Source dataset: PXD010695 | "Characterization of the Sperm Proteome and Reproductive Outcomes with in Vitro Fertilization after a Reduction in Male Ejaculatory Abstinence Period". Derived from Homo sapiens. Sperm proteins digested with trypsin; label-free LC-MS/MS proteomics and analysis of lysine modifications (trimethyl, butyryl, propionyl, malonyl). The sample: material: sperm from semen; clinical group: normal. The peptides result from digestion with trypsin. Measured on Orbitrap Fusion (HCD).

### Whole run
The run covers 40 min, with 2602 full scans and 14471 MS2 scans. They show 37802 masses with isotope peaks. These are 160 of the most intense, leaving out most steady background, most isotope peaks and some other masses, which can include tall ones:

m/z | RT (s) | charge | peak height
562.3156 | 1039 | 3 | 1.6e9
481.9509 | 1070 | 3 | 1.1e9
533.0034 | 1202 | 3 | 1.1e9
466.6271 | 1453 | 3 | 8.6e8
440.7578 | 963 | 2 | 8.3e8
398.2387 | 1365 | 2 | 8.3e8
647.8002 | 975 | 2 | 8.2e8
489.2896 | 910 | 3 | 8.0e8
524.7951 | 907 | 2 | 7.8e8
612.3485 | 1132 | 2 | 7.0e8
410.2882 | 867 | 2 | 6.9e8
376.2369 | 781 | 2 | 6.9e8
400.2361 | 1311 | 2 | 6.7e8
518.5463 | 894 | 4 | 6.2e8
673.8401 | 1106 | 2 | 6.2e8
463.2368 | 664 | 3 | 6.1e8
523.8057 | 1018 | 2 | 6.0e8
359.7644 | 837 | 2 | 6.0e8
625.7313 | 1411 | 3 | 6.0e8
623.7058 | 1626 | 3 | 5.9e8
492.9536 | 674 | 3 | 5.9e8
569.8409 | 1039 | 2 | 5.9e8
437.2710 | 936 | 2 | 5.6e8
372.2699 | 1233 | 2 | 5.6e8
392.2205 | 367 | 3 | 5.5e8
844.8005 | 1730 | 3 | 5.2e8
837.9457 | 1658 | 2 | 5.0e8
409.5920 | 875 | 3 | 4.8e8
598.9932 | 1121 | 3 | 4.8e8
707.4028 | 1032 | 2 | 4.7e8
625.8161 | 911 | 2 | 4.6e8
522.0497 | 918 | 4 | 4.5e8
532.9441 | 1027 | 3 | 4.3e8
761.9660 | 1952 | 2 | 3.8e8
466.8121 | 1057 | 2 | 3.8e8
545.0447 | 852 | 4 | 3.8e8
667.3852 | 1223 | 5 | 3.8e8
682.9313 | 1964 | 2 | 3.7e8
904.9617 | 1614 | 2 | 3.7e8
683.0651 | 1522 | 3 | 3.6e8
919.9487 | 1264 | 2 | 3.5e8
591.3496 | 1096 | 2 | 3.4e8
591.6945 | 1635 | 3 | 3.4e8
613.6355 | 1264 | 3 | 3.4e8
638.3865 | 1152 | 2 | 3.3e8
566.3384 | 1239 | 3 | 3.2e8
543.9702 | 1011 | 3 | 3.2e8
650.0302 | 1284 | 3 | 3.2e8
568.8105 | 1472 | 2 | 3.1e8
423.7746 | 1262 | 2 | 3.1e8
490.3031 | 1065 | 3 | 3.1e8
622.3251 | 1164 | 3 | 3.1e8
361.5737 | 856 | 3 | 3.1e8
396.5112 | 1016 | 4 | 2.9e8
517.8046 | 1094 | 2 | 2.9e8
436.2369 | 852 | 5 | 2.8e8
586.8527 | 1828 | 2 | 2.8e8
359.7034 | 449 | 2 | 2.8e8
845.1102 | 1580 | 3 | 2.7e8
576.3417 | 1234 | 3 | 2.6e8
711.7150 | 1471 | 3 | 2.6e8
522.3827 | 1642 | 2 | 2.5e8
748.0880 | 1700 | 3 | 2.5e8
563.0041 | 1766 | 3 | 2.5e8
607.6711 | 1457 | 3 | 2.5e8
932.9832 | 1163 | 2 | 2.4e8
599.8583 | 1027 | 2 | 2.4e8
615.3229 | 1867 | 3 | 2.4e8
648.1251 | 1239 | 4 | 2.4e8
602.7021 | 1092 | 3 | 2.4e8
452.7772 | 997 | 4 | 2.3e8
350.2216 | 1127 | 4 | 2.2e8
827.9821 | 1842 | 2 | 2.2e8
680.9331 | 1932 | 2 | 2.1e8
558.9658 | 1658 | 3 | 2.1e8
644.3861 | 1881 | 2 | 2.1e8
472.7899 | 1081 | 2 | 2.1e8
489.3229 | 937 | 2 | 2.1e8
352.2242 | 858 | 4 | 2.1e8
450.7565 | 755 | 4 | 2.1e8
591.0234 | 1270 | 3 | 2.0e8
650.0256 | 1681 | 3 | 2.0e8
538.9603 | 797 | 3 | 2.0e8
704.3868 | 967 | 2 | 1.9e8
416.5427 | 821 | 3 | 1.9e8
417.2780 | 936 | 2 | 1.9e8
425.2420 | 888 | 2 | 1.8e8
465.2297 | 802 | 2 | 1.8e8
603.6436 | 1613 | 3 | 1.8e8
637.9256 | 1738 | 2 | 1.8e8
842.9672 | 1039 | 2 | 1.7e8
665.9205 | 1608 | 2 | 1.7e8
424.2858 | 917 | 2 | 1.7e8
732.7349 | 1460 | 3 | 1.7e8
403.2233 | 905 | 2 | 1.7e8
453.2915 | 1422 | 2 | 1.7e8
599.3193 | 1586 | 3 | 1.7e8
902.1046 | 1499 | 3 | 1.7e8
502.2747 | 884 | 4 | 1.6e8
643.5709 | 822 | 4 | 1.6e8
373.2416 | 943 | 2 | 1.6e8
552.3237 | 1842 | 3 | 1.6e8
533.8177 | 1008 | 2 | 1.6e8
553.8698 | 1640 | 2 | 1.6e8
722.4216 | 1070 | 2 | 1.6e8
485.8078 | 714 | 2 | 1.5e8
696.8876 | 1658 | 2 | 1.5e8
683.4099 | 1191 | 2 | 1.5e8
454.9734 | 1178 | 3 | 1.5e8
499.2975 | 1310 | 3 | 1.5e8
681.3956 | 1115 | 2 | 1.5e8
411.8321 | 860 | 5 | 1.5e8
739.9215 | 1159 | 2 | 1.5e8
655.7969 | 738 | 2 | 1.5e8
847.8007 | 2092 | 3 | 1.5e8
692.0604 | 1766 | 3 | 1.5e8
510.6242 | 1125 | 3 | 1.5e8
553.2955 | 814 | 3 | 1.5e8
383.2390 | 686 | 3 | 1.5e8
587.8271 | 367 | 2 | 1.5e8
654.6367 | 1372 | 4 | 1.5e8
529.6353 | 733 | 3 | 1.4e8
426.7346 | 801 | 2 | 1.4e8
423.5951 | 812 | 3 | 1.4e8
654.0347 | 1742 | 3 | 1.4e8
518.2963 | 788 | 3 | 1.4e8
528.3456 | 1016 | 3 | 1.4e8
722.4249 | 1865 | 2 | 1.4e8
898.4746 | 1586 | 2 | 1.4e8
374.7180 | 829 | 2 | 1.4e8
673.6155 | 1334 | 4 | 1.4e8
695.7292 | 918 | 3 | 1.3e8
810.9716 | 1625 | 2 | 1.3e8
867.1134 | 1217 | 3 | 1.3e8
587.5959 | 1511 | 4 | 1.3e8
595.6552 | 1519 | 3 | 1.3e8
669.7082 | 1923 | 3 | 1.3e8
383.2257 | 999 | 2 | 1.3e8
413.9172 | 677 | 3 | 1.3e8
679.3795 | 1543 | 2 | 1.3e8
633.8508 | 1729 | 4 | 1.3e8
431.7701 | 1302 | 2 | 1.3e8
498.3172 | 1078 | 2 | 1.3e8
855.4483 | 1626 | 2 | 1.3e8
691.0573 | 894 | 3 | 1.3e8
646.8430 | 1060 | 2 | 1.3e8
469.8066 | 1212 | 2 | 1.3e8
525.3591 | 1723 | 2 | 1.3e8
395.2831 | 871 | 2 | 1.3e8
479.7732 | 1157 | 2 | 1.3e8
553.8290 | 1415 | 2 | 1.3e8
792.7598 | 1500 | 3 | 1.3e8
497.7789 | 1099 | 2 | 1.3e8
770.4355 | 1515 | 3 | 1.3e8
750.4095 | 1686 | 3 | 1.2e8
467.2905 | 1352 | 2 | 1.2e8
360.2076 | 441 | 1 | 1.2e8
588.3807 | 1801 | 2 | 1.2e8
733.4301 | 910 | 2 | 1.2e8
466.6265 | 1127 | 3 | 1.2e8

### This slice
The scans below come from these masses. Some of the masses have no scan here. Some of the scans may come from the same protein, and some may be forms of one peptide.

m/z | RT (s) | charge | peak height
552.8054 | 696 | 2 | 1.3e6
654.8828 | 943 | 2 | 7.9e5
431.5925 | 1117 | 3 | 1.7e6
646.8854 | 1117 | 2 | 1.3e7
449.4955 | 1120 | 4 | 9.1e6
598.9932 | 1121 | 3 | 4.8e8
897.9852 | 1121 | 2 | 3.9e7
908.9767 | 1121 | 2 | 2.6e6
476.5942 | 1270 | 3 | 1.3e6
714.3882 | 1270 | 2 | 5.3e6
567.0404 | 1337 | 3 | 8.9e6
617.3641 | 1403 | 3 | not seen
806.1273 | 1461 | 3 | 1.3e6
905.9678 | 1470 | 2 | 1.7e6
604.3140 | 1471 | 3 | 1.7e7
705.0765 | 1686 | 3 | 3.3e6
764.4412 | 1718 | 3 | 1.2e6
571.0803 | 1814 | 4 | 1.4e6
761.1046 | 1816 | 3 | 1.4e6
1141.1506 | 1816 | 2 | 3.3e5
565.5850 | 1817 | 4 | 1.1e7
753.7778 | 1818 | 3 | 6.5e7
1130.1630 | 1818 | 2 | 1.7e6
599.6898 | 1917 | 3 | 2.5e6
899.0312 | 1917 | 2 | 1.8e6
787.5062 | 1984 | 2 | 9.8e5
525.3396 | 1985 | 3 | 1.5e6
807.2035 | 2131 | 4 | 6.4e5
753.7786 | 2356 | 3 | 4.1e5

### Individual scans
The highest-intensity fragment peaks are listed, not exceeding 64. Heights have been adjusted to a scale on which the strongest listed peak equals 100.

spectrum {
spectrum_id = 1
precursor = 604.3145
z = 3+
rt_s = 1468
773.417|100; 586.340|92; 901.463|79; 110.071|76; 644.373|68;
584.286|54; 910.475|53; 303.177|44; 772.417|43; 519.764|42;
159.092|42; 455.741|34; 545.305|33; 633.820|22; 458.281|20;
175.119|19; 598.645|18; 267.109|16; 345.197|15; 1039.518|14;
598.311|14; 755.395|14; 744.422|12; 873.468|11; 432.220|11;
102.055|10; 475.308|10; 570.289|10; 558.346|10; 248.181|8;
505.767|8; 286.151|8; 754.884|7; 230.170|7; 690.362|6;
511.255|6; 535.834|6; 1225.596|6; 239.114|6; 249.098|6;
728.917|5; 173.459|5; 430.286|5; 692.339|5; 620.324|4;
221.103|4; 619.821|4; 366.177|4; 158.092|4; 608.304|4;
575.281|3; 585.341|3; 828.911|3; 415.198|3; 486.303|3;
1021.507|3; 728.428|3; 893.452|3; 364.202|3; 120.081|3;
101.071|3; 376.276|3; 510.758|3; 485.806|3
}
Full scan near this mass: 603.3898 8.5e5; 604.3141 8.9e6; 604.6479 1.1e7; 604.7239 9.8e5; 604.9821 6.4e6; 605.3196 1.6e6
Matched peaks: y1+ +R 175.119 | y2+ +Q 303.177 | y3+ +E 432.220 | y4+ +L 545.305 | y5+ +V 644.373 | y6+ +E 773.417 | y7+ +H 910.475 | y7++ 455.741 | y8+ +E 1039.518 | y9+ +W 1225.596 | b1+ +[TMT6plex]-D 345.197 | b2+ +L 458.281 | b3+ +Q 586.340 | b4+ +W 772.417 | b5+ +E 901.463 | b6++ +H 519.764 | b7++ +E 584.286 | b8++ +V 633.820 | b9++ +L 690.362 | b10++ +E 754.884 | y1-NH3+ 158.092 | y2-NH3+ 286.151 | y3-NH3+ 415.198 | y7-NH3+ 893.452 | b4-NH3+ 755.395 | b6-H2O++ 510.758 | b6-NH3++ 511.255 | b7-H2O++ 575.281 | a2+ 430.286 | a3+ 558.346 | a4+ 744.422 | a5+ 873.468 | p-H2O+++ 598.311 | p-NH3+++ 598.645 | internal EH-CO 239.114 | internal EH-H2O 249.098 | internal EH 267.109 | internal HEV 366.177 | Q immonium 101.071 | E immonium 102.055 | H immonium 110.071 | W immonium 159.092 | whole tag 230.170
Assignment: [TMT6plex]-DLQWEHEVLEQR 0.99
Source protein: Dynein regulatory complex subunit 4 (GAS8, O95995)

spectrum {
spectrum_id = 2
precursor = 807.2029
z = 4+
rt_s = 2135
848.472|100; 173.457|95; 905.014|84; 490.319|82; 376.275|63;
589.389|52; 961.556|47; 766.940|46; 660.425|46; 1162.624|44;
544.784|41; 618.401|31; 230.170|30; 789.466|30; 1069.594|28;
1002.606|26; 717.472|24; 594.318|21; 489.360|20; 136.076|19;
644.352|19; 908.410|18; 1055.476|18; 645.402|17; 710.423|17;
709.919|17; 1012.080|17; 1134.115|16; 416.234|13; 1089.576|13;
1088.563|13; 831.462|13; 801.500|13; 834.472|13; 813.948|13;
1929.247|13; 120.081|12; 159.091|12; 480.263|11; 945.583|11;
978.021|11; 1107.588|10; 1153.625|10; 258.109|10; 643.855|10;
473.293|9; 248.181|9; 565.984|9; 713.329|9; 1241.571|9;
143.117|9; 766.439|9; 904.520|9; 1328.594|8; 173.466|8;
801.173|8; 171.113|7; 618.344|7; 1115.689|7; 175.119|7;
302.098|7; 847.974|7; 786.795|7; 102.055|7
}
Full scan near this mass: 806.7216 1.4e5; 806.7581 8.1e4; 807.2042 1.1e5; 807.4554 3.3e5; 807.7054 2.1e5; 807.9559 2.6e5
Matched peaks: y1+ +K[TMT6plex] 376.275 | y2+ +N 490.319 | y3+ +V 589.389 | y4+ +A 660.425 | y5+ +E 789.466 | b7++ 645.402 | b8++ +E 709.919 | b9++ +N 766.940 | b10++ +Y 848.472 | b11++ +L 905.014 | b12++ +L 961.556 | b13++ +T 1012.080 | b14++ +D 1069.594 | b15++ +E 1134.115 | b16++ +G 1162.624 | y2-NH3+ 473.293 | b16-H2O++ 1153.625 | internal GL-CO 143.117 | internal GL 171.113 | internal DEG 302.098 | E immonium 102.055 | F immonium 120.081 | Y immonium 136.076 | whole tag 230.170 | b8++ M+1 710.423
Assignment: [TMT6plex]-ELAK[TMT6plex]EFLENYLLTDEGLEAVNK[TMT6plex] 0.99
Source protein: Maltose/maltodextrin-binding periplasmic protein (malE, P0AEX9, Escherichia coli)

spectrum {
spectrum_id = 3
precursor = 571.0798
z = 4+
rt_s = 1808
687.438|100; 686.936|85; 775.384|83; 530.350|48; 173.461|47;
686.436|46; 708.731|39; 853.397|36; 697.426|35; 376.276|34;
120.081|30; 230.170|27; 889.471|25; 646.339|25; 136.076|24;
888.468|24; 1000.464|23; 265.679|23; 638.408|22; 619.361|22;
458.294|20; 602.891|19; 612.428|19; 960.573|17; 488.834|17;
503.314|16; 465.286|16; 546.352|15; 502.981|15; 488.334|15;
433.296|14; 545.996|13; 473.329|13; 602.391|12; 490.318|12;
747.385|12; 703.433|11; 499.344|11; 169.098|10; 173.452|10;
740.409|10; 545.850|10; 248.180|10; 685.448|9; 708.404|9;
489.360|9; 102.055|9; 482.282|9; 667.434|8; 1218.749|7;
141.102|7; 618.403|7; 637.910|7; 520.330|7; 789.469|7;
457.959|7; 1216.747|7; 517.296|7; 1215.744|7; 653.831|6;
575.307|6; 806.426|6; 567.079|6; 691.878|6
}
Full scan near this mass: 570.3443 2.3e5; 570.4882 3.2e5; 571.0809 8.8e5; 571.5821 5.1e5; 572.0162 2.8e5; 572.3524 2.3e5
Matched peaks: no assignments
Assignment: not identified

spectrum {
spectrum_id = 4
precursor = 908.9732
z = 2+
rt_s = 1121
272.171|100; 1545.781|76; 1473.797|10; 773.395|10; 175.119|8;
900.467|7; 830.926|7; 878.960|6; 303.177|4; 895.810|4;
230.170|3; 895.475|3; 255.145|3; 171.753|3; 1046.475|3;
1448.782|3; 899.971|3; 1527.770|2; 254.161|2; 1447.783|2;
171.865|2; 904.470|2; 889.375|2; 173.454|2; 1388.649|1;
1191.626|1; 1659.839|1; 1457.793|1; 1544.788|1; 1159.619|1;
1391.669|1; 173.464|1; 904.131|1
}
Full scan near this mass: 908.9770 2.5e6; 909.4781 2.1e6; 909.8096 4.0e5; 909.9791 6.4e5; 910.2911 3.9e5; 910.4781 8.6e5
Matched peaks: y1+ +R 175.119 | y2+ +P 272.171 | b5+ 889.375 | b9+ 1545.781 | b9++ 773.395 | y2-H2O+ 254.161 | y2-NH3+ 255.145 | b9-H2O+ 1527.770 | p-H2O++ 899.971 | p-NH3++ 900.467 | whole tag 230.170
Assignment: [TMT6plex]-SYEEELAK[TMT6plex]DPR + a sodium ion in place of a proton (+21.982 Da) (site open) 0.35
Source protein: Maltose/maltodextrin-binding periplasmic protein (malE, P0AEX9, Escherichia coli), if the peptide is right

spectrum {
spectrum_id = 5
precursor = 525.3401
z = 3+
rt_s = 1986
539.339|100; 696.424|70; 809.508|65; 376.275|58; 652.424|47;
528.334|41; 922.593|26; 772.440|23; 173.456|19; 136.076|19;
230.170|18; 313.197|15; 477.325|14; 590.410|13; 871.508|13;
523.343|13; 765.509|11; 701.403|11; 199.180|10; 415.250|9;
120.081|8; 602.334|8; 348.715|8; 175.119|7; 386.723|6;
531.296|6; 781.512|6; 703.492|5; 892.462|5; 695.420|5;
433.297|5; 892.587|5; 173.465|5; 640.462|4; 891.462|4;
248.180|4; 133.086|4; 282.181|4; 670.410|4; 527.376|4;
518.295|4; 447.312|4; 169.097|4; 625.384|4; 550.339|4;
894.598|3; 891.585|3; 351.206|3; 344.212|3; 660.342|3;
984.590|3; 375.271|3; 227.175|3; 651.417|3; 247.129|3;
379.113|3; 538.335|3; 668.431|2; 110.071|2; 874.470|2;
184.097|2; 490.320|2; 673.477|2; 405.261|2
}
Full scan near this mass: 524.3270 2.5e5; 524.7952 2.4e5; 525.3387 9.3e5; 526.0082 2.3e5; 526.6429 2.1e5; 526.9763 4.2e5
Matched peaks: y1+ +K[TMT6plex] 376.275 | y2+ +Y 539.339 | y3+ +I 652.424 | y4+ +L 765.509 | b1+ +[TMT6plex]-N 344.212 | b2+ +A 415.250 | b3+ +L 528.334 | b4+ +P 625.384 | b5+ +A 696.424 | b6+ +L 809.508 | b7+ +L 922.593 | a5+ 668.431 | a6+ 781.512 | a7+ 894.598 | internal PA 169.097 | internal LL-CO 199.180 | internal LL 227.175 | internal ALP 282.181 | Y immonium 136.076 | whole tag 230.170
Assignment: [TMT6plex]-NALPALLIYK[TMT6plex] 0.99
Source protein: Phosducin-like protein (PDCL, Q13371)
Probably co-isolated: [TMT6plex]-SEGVVAVLLTK[TMT6plex]/3 at m/z 525.34, with y2+ 477.325 | y3+ 590.410 | b4+ 602.334 | b5+ 701.403 | y4+ 703.492 | b6+ 772.440 | b7+ 871.508 | b8+ 984.590

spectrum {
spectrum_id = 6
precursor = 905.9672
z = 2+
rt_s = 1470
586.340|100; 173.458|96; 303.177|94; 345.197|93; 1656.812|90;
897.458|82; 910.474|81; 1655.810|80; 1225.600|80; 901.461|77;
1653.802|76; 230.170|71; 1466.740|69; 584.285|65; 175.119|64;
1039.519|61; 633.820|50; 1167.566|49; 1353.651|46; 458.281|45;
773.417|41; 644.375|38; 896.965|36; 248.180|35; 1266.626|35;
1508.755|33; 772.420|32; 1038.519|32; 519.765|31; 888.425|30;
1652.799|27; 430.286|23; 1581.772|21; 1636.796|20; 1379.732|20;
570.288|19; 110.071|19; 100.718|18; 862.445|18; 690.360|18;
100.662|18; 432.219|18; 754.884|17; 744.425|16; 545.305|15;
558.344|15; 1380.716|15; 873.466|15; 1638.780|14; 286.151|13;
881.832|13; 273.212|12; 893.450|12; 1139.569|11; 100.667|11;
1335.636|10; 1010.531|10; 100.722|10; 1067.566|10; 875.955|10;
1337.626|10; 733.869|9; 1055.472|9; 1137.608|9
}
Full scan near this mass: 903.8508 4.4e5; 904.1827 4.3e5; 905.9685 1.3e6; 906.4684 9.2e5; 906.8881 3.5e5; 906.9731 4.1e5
Same neutral mass as scan 1, at another charge and at about the same time. Recurring here: that scan's y2+, y3+, y4+, y5+, y6+, y7+, y8+ and y9+.
Matched peaks: y1+ +R 175.119 | y2+ +Q 303.177 | y3+ +E 432.219 | y4+ +L 545.305 | y5+ +V 644.375 | y6+ +E 773.417 | y7+ +H 910.474 | y8+ +E 1039.519 | y9+ +W 1225.600 | y10+ +Q 1353.651 | y11+ +L 1466.740 | y11++ 733.869 | b1+ +[TMT6plex]-D 345.197 | b2+ +L 458.281 | b3+ +Q 586.340 | b4+ +W 772.420 | b5+ +E 901.461 | b6+ +H 1038.519 | b6++ 519.765 | b7+ +E 1167.566 | b7++ 584.285 | b8+ +V 1266.626 | b8++ 633.820 | b9++ +L 690.360 | b10+ +E 1508.755 | b10++ 754.884 | y2-NH3+ 286.151 | y7-NH3+ 893.450 | y10-H2O+ 1335.636 | a2+ 430.286 | a3+ 558.344 | a4+ 744.425 | a5+ 873.466 | a6+ 1010.531 | a7+ 1139.569 | p-H2O++ 896.965 | p-NH3++ 897.458 | H immonium 110.071 | whole tag 230.170
Assignment: [TMT6plex]-DLQWEHEVLEQR 0.99
Source protein: Dynein regulatory complex subunit 4 (GAS8, O95995)

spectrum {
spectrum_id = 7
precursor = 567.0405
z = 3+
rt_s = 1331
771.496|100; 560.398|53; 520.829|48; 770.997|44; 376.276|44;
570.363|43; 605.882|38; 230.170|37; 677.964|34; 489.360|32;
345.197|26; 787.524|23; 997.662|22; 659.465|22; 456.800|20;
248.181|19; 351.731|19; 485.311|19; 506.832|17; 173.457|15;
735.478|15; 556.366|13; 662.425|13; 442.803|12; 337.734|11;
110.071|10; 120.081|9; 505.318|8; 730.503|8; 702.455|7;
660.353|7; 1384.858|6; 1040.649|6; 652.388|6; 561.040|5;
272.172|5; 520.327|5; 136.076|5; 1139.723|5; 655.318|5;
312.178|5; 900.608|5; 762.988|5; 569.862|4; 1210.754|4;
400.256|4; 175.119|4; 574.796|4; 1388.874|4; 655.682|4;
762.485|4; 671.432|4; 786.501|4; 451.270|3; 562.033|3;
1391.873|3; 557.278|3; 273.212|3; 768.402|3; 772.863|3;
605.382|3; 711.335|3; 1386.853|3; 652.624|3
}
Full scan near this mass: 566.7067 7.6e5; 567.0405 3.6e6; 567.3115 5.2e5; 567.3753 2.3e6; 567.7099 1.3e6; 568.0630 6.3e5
Matched peaks: y1+ +K[TMT6plex] 376.276 | y2+ +L 489.360 | y3+ +A 560.398 | y4+ +V 659.465 | y5+ +A 730.503 | y6+ +G 787.524 | y7+ +L 900.608 | y8+ +P 997.662 | y9++ +K[TMT6plex] 677.964 | b1+ +[TMT6plex]-D 345.197 | b2+ +K[TMT6plex] 702.455 | b2++ 351.731 | b3++ +P 400.256 | b4++ +L 456.800 | b5++ +G 485.311 | b6+ +A 1040.649 | b6++ 520.829 | b7+ +V 1139.723 | b7++ 570.363 | b8+ +A 1210.754 | b8++ 605.882 | b9++ +L 662.425 | p-H2O+++ 561.040 | whole tag 230.170
Assignment: [TMT6plex]-DK[TMT6plex]PLGAVALK[TMT6plex] 0.99
Source protein: Maltose/maltodextrin-binding periplasmic protein (malE, P0AEX9, Escherichia coli)

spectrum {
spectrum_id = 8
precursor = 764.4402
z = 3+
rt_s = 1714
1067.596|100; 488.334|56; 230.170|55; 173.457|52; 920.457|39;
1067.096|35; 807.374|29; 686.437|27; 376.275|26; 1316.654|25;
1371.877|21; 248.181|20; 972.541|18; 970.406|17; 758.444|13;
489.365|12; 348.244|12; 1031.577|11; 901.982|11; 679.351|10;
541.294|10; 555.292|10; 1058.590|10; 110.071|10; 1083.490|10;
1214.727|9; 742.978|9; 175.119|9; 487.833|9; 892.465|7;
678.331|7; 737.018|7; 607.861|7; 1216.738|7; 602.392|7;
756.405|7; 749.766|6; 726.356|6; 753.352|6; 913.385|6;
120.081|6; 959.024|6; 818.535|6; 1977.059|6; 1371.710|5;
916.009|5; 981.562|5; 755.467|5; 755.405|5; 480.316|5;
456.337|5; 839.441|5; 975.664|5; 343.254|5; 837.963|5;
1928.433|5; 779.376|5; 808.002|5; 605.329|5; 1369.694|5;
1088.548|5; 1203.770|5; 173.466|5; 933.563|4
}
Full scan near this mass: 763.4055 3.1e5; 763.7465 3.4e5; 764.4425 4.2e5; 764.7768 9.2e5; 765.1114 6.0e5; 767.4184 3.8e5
Matched peaks: y1+ +K[TMT6plex] 376.275 | y2+ +L 489.365 | y4+ +K[TMT6plex]E 975.664 | y4++ 488.334 | y6+ +LD 1203.770 | y6++ 602.392 | y8+ +PA 1371.877 | y8++ 686.437 | y9++ +I 742.978 | b3+ +[TMT6plex]-TW[Dioxidation]E 678.331 | b4+ +E 807.374 | b5+ +I 920.457 | b7+ +PA 1088.548 | b9+ +LD 1316.654 | b11++ +K[TMT6plex]E 901.982 | y12-NH3++ 972.541 | a4+ 779.376 | a5+ 892.465 | p-H2O+++ 758.444 | whole tag 230.170
Assignment: [TMT6plex]-TW[Dioxidation]EEIPALDK[TMT6plex]ELK[TMT6plex] 0.85
Source protein: Maltose/maltodextrin-binding periplasmic protein (malE, P0AEX9, Escherichia coli)

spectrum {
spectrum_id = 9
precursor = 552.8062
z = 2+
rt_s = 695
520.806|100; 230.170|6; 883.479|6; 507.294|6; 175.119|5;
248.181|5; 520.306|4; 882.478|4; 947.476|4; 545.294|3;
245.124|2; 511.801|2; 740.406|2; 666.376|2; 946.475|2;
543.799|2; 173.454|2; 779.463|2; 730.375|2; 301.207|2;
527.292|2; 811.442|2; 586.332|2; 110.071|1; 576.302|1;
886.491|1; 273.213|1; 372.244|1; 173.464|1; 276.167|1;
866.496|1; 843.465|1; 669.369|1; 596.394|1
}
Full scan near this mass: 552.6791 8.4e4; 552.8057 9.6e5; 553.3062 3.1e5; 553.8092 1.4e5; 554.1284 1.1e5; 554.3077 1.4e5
Matched peaks: y1+ +R 175.119 | y6+ 586.332 | b1+ +[TMT6plex]-A 301.207 | b2+ +A 372.244 | b4+ +M[Oxidation]G 576.302 | b6+ +PG 730.375 | b7+ +I 843.465 | y2-NH3+ 245.124 | y7-CH4SO+ 669.369 | y8-CH4SO+ 740.406 | b6-CH4SO+ 666.376 | b7-CH4SO+ 779.463 | b8-CH4SO+ 866.496 | a1+ 273.213 | p-CH4SO++ 520.806 | p-H2O++ 543.799 | whole tag 230.170
Assignment: [TMT6plex]-AAM[Oxidation]GPGISR 0.90
Source protein: Phosphopentomutase (PGM2, Q96G03)

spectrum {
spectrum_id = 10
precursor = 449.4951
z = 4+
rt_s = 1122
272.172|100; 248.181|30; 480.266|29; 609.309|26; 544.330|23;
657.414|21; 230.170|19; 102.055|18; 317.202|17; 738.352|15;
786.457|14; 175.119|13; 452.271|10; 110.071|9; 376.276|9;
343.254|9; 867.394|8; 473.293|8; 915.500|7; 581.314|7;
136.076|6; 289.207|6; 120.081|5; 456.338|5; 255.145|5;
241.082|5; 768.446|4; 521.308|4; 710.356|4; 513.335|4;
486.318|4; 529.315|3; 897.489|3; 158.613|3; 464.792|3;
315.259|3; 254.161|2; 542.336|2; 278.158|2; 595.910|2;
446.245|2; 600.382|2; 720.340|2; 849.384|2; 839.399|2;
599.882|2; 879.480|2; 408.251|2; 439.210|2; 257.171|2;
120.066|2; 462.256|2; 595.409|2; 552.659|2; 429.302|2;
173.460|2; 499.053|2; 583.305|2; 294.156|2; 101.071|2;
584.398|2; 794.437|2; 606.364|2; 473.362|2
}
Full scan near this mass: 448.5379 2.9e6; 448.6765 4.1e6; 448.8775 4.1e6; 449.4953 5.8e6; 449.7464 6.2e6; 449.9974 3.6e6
Matched peaks: y1+ +R 175.119 | y2+ +P 272.172 | y5++ +AK[TMT6plex]D 408.251 | y6++ +L 464.792 | y7++ +E 529.315 | b1+ +[TMT6plex]-S 317.202 | b2+ +Y 480.266 | b3+ +E 609.309 | b4+ +E 738.352 | b5+ +E 867.394 | y2-H2O+ 254.161 | y2-NH3+ 255.145 | b2-H2O+ 462.256 | b4-H2O+ 720.340 | b5-H2O+ 849.384 | a1+ 289.207 | a2+ 452.271 | a3+ 581.314 | a4+ 710.356 | a5+ 839.399 | internal AK[TMT6plex] 429.302 | internal K[TMT6plex]D 473.293 | internal AK[TMT6plex]D 544.330 | internal LAK[TMT6plex]D 657.414 | E immonium 102.055 | Y immonium 136.076 | whole tag 230.170
Assignment: [TMT6plex]-SYEEELAK[TMT6plex]DPR 0.99
Source protein: Maltose/maltodextrin-binding periplasmic protein (malE, P0AEX9, Escherichia coli)

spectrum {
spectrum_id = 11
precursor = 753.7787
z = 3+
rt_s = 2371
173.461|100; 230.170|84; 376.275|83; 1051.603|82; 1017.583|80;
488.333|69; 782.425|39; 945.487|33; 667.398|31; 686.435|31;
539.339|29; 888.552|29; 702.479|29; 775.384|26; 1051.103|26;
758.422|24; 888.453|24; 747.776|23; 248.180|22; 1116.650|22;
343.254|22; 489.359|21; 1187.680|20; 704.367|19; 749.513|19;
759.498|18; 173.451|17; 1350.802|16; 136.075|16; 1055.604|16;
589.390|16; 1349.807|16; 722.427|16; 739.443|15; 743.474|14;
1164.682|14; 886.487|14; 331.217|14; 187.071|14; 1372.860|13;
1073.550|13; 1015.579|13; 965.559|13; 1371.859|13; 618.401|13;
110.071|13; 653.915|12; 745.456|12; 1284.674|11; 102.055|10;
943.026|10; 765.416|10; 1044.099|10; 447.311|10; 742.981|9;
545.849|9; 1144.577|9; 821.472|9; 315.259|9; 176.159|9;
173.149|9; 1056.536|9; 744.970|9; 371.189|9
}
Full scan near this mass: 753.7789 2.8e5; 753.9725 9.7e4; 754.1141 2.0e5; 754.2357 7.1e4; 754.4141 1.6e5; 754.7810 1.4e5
Compared with scan 8, the neutral mass is about 31.98 Da lighter. The peaks in common include that scan's y1+, y2+, y4++, y8+, y8++ and y9++. Moved by the same mass: scan 8's b4+ to 775.384, b5+ to 888.453, b9+ to 1284.674.
Matched peaks: y1+ +K[TMT6plex] 376.275 | y2+ +L 489.359 | y3+ +E 618.401 | y4++ +K[TMT6plex] 488.333 | y5++ +D 545.849 | y8+ +PAL 1371.859 | y8++ 686.435 | y9++ +I 742.981 | b1+ +[TMT6plex]-T 331.217 | b4+ +WEE 775.384 | b5+ +I 888.453 | b7+ +PA 1056.536 | b9+ +LD 1284.674 | b10++ +K[TMT6plex] 821.472 | p-H2O+++ 747.776 | E immonium 102.055 | whole tag 230.170 | y8+ M+1 1372.860
Assignment: [TMT6plex]-TWEEIPALDK[TMT6plex]ELK[TMT6plex] 0.99
Source protein: Maltose/maltodextrin-binding periplasmic protein (malE, P0AEX9, Escherichia coli)

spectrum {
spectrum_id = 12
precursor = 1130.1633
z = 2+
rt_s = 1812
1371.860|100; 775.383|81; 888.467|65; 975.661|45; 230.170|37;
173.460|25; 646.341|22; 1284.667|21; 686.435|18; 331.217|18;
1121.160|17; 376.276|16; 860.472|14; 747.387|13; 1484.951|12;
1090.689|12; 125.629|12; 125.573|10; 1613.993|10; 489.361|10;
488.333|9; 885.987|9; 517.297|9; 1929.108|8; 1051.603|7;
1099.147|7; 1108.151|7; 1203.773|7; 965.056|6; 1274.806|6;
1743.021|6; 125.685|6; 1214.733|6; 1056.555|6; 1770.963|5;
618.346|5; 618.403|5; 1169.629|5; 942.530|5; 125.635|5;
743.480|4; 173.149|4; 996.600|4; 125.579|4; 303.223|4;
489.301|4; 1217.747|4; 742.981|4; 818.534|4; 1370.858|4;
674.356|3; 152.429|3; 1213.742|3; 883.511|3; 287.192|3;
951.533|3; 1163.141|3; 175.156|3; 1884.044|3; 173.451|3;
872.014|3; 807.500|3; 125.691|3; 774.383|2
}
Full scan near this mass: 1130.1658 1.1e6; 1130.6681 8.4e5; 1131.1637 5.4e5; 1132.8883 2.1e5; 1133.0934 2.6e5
Same neutral mass as scan 11, at another charge, but 9 min earlier. Shared peaks include scan 11's b7+, b9+, y1+, y2+, y3+, y8+, y8++ and y9++.
Matched peaks: y1+ +K[TMT6plex] 376.276 | y2+ +L 489.361 | y3+ +E 618.403 | y4+ +K[TMT6plex] 975.661 | y5+ +D 1090.689 | y6+ +L 1203.773 | y7+ +A 1274.806 | y8+ +P 1371.860 | y8++ 686.435 | y9+ +I 1484.951 | y9++ 742.981 | y10+ +E 1613.993 | y10++ 807.500 | y11+ +E 1743.021 | y11++ 872.014 | y12+ +W 1929.108 | y12++ 965.056 | b1+ +[TMT6plex]-T 331.217 | b2+ +W 517.297 | b3+ +E 646.341 | b4+ +E 775.383 | b5+ +I 888.467 | b7+ +PA 1056.555 | b9+ +LD 1284.667 | b11+ +K[TMT6plex]E 1770.963 | b11++ 885.987 | b12+ +L 1884.044 | b12++ 942.530 | a1+ 303.223 | a2+ 489.301 | a3+ 618.346 | a4+ 747.387 | a5+ 860.472 | p-H2O++ 1121.160 | internal PALDK[TMT6plex]E 883.511 | whole tag 230.170 | y9++ M+1 743.480
Assignment: [TMT6plex]-TWEEIPALDK[TMT6plex]ELK[TMT6plex] 0.99
Source protein: Maltose/maltodextrin-binding periplasmic protein (malE, P0AEX9, Escherichia coli)

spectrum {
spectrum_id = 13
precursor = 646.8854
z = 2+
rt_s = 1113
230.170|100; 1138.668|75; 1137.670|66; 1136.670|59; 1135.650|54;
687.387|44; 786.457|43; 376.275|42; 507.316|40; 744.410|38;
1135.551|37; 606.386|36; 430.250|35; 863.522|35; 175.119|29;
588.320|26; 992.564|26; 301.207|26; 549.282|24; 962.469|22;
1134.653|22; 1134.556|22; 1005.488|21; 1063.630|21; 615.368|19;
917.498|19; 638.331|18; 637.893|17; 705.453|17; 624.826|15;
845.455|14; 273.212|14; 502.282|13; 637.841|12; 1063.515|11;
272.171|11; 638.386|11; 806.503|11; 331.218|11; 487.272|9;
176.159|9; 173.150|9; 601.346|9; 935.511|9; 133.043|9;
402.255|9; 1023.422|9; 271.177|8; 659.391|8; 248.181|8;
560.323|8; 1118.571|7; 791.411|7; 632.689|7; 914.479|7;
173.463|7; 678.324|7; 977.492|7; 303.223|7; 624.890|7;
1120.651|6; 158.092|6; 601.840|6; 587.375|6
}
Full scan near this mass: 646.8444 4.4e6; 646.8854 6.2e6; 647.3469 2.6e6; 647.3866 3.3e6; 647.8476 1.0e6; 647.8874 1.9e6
Matched peaks: y1+ +K[TMT6plex] 376.275 | y2+ +M 507.316 | y3+ +V 606.386 | y4+ +V 705.453 | y5+ +T 806.503 | y6+ +G 863.522 | y7+ +E 992.564 | b1+ +[TMT6plex]-A 301.207 | b2+ +E 430.250 | b3+ +G 487.272 | b4+ +T 588.320 | b5+ +V 687.387 | b6+ +V 786.457 | b7+ +M 917.498 | a1+ 273.212 | a2+ 402.255 | a4+ 560.323 | a5+ 659.391 | whole tag 230.170
Assignment: [TMT6plex]-AEGTVVMK[TMT6plex] 0.99
Source protein: Dynein regulatory complex subunit 4 (GAS8, O95995)
Probably co-isolated: [TMT6plex]-TGNLETC[Carbamidomethyl]LR/2 at m/z 646.84, with y1+ 175.119 | b3+ 502.282 | y4+ 549.282 | b4+ 615.368 | y5+ 678.324 | b5+ 744.410 | y6+ 791.411 | b6+ 845.455 | y8+ 962.469 | b7+ 1005.488 | b8+ 1118.571

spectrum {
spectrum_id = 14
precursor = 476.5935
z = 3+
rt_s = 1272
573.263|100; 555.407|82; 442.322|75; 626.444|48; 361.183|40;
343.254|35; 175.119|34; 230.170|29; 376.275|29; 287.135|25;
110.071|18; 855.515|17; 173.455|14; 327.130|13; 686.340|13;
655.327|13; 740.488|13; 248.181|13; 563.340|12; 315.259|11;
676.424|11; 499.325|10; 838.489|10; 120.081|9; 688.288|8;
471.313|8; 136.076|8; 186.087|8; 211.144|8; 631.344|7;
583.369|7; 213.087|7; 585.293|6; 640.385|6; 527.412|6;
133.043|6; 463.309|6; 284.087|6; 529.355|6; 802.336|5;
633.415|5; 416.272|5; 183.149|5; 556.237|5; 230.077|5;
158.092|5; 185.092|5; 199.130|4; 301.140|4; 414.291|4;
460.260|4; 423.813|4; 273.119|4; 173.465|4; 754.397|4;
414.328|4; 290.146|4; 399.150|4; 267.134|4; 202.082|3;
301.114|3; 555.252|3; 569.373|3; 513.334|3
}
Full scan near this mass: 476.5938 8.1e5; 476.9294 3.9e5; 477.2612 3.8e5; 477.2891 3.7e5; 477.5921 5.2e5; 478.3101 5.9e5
Matched peaks: y1+ +R 175.119 | y2+ +D 290.146 | y3+ +A 361.183 | y5+ +PD 573.263 | y5++ 287.135 | y6+ +D 688.288 | y7+ +N 802.336 | b1+ +[TMT6plex]-I 343.254 | b2+ +V 442.322 | b3+ +L 555.407 | b4+ +A 626.444 | b5+ +N 740.488 | b6+ +D 855.515 | y1-NH3+ 158.092 | y2-NH3+ 273.119 | y5-H2O+ 555.252 | y5-NH3+ 556.237 | b6-NH3+ 838.489 | a1+ 315.259 | a2+ 414.328 | a3+ 527.412 | internal DP-CO 185.092 | internal AN 186.087 | internal ND-CO 202.082 | internal DP 213.087 | internal ND 230.077 | internal AND 301.114 | internal NDP 327.130 | internal DPDA 399.150 | whole tag 230.170
Assignment: [TMT6plex]-IVLANDPDADR 0.99
Source protein: Phosphopentomutase (PGM2, Q96G03)
Probably co-isolated: [TMT6plex]-YGLLVGGAASHR/3 at m/z 477.27, with b3+ 563.340 | y7+ 655.327 | b4+ 676.424 | y8+ 754.397

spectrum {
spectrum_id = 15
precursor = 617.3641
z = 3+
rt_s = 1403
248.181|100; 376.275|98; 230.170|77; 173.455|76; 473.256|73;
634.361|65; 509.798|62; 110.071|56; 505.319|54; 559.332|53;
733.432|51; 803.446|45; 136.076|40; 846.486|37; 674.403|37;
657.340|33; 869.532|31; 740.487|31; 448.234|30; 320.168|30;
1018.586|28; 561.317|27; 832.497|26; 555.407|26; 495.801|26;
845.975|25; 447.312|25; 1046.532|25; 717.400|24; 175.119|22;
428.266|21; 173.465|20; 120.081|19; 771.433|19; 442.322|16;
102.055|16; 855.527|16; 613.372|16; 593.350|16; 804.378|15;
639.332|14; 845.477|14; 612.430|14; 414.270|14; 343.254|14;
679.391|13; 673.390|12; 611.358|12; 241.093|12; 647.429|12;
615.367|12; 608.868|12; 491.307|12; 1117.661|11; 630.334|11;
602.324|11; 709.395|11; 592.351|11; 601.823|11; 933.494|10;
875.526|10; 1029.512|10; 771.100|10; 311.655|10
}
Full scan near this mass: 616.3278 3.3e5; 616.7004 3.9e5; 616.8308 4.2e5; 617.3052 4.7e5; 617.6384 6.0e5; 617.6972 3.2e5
Matched peaks: y1+ +K[TMT6plex] 376.275 | y2+ +E 505.319 | y3+ +E 634.361 | y4+ +V 733.432 | y5+ +V 832.497 | b5+ 855.527 | b5++ 428.266 | b6+ +Y 1018.586 | b6++ 509.798 | b7+ +V 1117.661 | b7++ 559.332 | b8++ +V 608.868 | b9++ +E 673.390 | p-H2O+++ 611.358 | E immonium 102.055 | Y immonium 136.076 | whole tag 230.170
Assignment: [TMT6plex]-RLENLYVVEEK[TMT6plex] 0.98
Source protein: Leucine-rich repeat-containing protein 18 (LRRC18, Q8N456)

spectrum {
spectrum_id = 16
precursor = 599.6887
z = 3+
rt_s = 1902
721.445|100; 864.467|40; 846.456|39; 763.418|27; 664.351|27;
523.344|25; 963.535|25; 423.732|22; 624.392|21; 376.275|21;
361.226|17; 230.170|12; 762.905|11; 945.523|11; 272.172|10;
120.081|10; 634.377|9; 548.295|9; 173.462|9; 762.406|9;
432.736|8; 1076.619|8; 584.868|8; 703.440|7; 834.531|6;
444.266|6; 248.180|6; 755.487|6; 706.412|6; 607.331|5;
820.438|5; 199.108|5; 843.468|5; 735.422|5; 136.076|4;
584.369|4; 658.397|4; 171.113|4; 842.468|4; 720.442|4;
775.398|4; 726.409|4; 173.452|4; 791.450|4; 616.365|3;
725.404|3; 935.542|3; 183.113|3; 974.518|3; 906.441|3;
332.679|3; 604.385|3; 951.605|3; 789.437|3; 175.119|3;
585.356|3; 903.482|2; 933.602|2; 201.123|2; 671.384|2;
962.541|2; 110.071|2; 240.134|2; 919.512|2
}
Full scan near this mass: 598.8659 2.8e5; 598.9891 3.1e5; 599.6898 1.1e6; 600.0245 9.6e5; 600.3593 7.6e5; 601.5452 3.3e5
Matched peaks: y1+ +K[TMT6plex] 376.275 | y2+ +F 523.344 | y3+ +T 624.392 | y4+ +P 721.445 | y4++ 361.226 | y5+ +L 834.531 | y6+ +V 933.602 | b2+ +[TMT6plex]-VN[Deamidated] 444.266 | b3+ +Y 607.331 | b4+ +G 664.351 | b5+ +V 763.418 | b6+ +T 864.467 | b7+ +V 963.535 | b8+ +L 1076.619 | y4-H2O+ 703.440 | y11-NH3++ 726.409 | b6-H2O+ 846.456 | b7-H2O+ 945.523 | a5+ 735.422 | a7+ 935.542 | internal PT-CO 171.113 | internal VT-H2O 183.113 | internal PT 199.108 | internal VT 201.123 | F immonium 120.081 | Y immonium 136.076 | whole tag 230.170
Assignment: [TMT6plex]-VN[Deamidated]YGVTVLPTFK[TMT6plex] 0.98
Source protein: Maltose/maltodextrin-binding periplasmic protein (malE, P0AEX9, Escherichia coli)

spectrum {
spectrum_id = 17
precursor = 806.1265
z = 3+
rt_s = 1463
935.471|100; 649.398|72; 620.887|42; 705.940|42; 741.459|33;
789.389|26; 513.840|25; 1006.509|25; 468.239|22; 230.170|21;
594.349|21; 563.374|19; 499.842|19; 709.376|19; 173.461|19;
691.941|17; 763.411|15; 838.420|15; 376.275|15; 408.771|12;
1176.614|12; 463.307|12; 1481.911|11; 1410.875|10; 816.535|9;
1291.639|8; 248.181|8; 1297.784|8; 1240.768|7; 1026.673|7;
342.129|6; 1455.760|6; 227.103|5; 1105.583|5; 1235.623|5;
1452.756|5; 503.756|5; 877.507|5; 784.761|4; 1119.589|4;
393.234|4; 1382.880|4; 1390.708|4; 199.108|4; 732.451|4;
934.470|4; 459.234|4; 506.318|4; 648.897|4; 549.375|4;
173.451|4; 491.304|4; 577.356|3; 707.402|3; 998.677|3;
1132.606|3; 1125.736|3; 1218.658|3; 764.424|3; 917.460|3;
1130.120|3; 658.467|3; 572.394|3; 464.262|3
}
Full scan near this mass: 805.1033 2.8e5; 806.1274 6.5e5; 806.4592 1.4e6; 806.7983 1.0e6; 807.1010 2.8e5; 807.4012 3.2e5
Matched peaks: y1+ +K[TMT6plex] 376.275 | y2+ +S 463.307 | y3+ +M 594.349 | y4+ +D 709.376 | y5+ +E 838.420 | y6+ +P 935.471 | y6++ 468.239 | y7+ +A 1006.509 | y7++ 503.756 | y8+ +L 1119.589 | y9+ +G 1176.614 | y10+ +D 1291.639 | y11+ +V 1390.708 | b2+ +[TMT6plex]-AK[TMT6plex] 658.467 | b4+ +GT 816.535 | b4++ 408.771 | b6+ +PI 1026.673 | b6++ 513.840 | b7+ +V 1125.736 | b7++ 563.374 | b8+ +D 1240.768 | b8++ 620.887 | b9+ +G 1297.784 | b9++ 649.398 | b10+ +L 1410.875 | b10++ 705.940 | b11+ +A 1481.911 | b11++ 741.459 | y6-H2O+ 917.460 | y6-H2O++ 459.234 | b11-H2O++ 732.451 | a6+ 998.677 | a10+ 1382.880 | internal TP 199.108 | internal PE 227.103 | internal PED 342.129 | whole tag 230.170
Assignment: [TMT6plex]-AK[TMT6plex]GTPIVDGLAPEDMSK[TMT6plex] 0.99
Source protein: Dynein regulatory complex subunit 4 (GAS8, O95995)

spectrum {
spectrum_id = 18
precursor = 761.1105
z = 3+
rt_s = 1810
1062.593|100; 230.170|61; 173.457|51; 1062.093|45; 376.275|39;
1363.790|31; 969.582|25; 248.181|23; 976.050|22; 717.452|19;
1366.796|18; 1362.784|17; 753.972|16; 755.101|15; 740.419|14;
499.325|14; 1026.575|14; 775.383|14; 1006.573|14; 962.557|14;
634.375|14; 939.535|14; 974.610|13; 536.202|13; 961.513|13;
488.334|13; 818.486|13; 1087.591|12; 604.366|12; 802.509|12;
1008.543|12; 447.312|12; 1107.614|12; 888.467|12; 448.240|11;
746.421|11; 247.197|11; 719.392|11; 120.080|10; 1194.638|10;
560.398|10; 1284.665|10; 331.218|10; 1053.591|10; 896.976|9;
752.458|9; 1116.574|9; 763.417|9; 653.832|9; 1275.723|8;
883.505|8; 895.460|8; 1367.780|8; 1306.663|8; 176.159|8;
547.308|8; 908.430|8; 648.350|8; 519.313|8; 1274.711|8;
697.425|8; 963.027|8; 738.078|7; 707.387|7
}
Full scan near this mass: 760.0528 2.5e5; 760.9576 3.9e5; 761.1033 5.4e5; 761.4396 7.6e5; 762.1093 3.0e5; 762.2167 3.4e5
Against scan 11, this peptide measures about 22.00 Da heavier. The peaks in common include scan 11's b1+, b4+, b5+, y1+ and y4++. Shifted by that mass, divided by the ion's charge: that scan's y8++ to 697.425, y9++ to 753.972.
Matched peaks: y1+ +K[TMT6plex] 376.275 | y4++ +K[TMT6plex]EL 488.334 | y8++ 697.425 | y9++ +I 753.972 | y10++ +E 818.486 | y12++ +WE 976.050 | b1+ +[TMT6plex]-T 331.218 | b4+ +WEE 775.383 | b5+ +I 888.467 | b11++ 896.976 | p-H2O+++ 755.101 | whole tag 230.170
Assignment: [TMT6plex]-TWEEIPALDK[TMT6plex]ELK[TMT6plex], carrying a sodium ion in place of a proton (+21.982 Da) at an undetermined site 0.90
Source protein: Maltose/maltodextrin-binding periplasmic protein (malE, P0AEX9, Escherichia coli)

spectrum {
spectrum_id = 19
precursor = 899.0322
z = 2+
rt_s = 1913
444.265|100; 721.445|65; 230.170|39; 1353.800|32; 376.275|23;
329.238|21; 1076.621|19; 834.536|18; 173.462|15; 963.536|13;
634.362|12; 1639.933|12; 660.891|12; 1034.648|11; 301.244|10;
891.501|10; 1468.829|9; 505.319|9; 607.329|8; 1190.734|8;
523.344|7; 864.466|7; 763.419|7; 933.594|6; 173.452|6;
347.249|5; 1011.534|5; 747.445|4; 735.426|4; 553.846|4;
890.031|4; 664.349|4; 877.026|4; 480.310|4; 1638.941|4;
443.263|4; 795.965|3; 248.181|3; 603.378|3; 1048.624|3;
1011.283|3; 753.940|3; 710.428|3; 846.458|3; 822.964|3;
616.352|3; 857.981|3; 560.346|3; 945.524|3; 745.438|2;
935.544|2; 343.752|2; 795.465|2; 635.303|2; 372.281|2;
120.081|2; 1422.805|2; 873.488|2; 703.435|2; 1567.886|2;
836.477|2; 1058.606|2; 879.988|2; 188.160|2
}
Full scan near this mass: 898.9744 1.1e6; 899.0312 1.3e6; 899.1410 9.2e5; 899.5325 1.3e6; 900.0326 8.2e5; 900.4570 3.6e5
Same neutral mass as scan 16, at another charge and at about the same time. Shared peaks include scan 16's b6+, b7+, b8+, y1+, y2+, y4+, y5+ and y6+.
Matched peaks: y1+ +K[TMT6plex] 376.275 | y2+ +F 523.344 | y4+ +PT 721.445 | y5+ +L 834.536 | y6+ +V 933.594 | y7+ +T 1034.648 | y9+ +GV 1190.734 | y10+ +Y 1353.800 | y11+ +N[Deamidated] 1468.829 | b1+ +[TMT6plex]-V 329.238 | b2+ +N[Deamidated] 444.265 | b3+ +Y 607.329 | b4+ +G 664.349 | b5+ +V 763.419 | b6+ +T 864.466 | b7+ +V 963.536 | b8+ +L 1076.621 | y4-H2O+ 703.435 | b6-H2O+ 846.458 | b7-H2O+ 945.524 | b8-H2O+ 1058.606 | a1+ 301.244 | a5+ 735.426 | a6+ 836.477 | a7+ 935.544 | a8+ 1048.624 | p-H2O++ 890.031 | F immonium 120.081 | whole tag 230.170
Assignment: [TMT6plex]-VN[Deamidated]YGVTVLPTFK[TMT6plex] 0.99
Source protein: Maltose/maltodextrin-binding periplasmic protein (malE, P0AEX9, Escherichia coli)

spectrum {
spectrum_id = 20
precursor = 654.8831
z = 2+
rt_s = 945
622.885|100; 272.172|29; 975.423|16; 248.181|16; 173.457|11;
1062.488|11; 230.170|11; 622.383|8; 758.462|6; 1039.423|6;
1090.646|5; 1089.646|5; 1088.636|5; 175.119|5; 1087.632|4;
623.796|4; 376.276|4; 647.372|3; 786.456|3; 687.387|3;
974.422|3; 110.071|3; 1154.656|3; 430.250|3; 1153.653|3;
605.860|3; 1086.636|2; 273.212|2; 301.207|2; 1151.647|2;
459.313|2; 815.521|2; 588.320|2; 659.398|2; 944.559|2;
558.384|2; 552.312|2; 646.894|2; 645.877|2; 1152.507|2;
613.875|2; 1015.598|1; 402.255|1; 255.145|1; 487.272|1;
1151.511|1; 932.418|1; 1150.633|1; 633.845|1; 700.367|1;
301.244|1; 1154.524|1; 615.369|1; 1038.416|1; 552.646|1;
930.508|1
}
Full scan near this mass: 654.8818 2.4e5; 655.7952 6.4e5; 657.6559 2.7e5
Against scan 13, this peptide measures about 16.00 Da heavier. The peaks in common include scan 13's b1+, b2+, b3+, b4+, b5+, b6+ and y1+. Shifted by that mass: scan 13's y3+ to 622.383.
Matched peaks: y1+ +K[TMT6plex] 376.276 | y3+ +VM[Oxidation] 622.383 | b1+ +[TMT6plex]-A 301.207 | b2+ +E 430.250 | b3+ +G 487.272 | b4+ +T 588.320 | b5+ +V 687.387 | b6+ +V 786.456 | y2-CH4SO+ 459.313 | y3-CH4SO+ 558.384 | y6-CH4SO+ 815.521 | y7-CH4SO+ 944.559 | a1+ 273.212 | a2+ 402.255 | a6+ 758.462 | p-CH4SO++ 622.885 | p-H2O++ 645.877 | whole tag 230.170
Assignment: [TMT6plex]-AEGTVVM[Oxidation]K[TMT6plex] 0.90
Source protein: Dynein regulatory complex subunit 4 (GAS8, O95995)

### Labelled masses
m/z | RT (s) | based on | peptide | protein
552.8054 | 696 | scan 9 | [TMT6plex]-AAM[Oxidation]GPGISR | PGM2
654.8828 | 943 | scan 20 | [TMT6plex]-AEGTVVM[Oxidation]K[TMT6plex] | GAS8
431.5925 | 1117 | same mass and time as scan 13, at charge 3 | [TMT6plex]-AEGTVVMK[TMT6plex] | GAS8
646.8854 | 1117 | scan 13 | [TMT6plex]-AEGTVVMK[TMT6plex] | GAS8
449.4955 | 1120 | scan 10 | [TMT6plex]-SYEEELAK[TMT6plex]DPR | malE
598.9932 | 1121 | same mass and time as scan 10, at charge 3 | [TMT6plex]-SYEEELAK[TMT6plex]DPR | malE
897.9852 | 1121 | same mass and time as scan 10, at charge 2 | [TMT6plex]-SYEEELAK[TMT6plex]DPR | malE
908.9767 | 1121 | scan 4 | [TMT6plex]-SYEEELAK[TMT6plex]DPR + a sodium ion in place of a proton (+21.982 Da) (site open) (only a guess) | malE, if the peptide is right
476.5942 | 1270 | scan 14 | [TMT6plex]-IVLANDPDADR | PGM2
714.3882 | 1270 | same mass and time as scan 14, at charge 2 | [TMT6plex]-IVLANDPDADR | PGM2
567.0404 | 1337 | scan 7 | [TMT6plex]-DK[TMT6plex]PLGAVALK[TMT6plex] | malE
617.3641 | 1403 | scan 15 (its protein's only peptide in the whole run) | [TMT6plex]-RLENLYVVEEK[TMT6plex] | LRRC18 (rests on one peptide)
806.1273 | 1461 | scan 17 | [TMT6plex]-AK[TMT6plex]GTPIVDGLAPEDMSK[TMT6plex] | GAS8
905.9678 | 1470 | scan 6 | [TMT6plex]-DLQWEHEVLEQR | GAS8
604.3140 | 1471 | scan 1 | [TMT6plex]-DLQWEHEVLEQR | GAS8
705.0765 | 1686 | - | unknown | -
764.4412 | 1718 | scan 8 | [TMT6plex]-TW[Dioxidation]EEIPALDK[TMT6plex]ELK[TMT6plex] | malE
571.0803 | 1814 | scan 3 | unknown | -
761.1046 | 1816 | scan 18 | [TMT6plex]-TWEEIPALDK[TMT6plex]ELK[TMT6plex] plus a sodium ion in place of a proton (+21.982 Da), site not determined | malE
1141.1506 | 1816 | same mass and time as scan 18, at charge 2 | [TMT6plex]-TWEEIPALDK[TMT6plex]ELK[TMT6plex] with a sodium ion in place of a proton (+21.982 Da) (unlocalised) | malE
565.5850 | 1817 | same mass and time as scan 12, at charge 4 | [TMT6plex]-TWEEIPALDK[TMT6plex]ELK[TMT6plex] | malE
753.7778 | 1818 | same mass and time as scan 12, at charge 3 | [TMT6plex]-TWEEIPALDK[TMT6plex]ELK[TMT6plex] | malE
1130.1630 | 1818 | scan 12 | [TMT6plex]-TWEEIPALDK[TMT6plex]ELK[TMT6plex] | malE
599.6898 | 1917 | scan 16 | [TMT6plex]-VN[Deamidated]YGVTVLPTFK[TMT6plex] | malE
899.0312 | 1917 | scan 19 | [TMT6plex]-VN[Deamidated]YGVTVLPTFK[TMT6plex] | malE
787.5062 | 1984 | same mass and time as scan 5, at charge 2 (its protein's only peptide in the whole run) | [TMT6plex]-NALPALLIYK[TMT6plex] | PDCL (rests on one peptide)
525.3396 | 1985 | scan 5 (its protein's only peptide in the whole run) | [TMT6plex]-NALPALLIYK[TMT6plex] | PDCL (rests on one peptide)
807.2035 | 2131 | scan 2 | [TMT6plex]-ELAK[TMT6plex]EFLENYLLTDEGLEAVNK[TMT6plex] | malE
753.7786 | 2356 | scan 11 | [TMT6plex]-TWEEIPALDK[TMT6plex]ELK[TMT6plex] | malE

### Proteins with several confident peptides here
- Scans 1, 6, 13, 17 and 20: 3 peptides of Dynein regulatory complex subunit 4 (GAS8, O95995). These scans cover residues 12-28, 118-125 and 323-334 of its 478 residues.
- Scans 2, 7, 8, 10, 11, 12, 16, 18 and 19: 5 peptides of Maltose/maltodextrin-binding periplasmic protein (malE, P0AEX9, Escherichia coli). These scans cover residues 154-166, 266-277 and 300-342 of its 396 residues. Scan 4 may belong here too.
- Scans 9 and 14: 2 peptides of Phosphopentomutase (PGM2, Q96G03). These scans cover residues 64-72 and 317-327 of its 612 residues.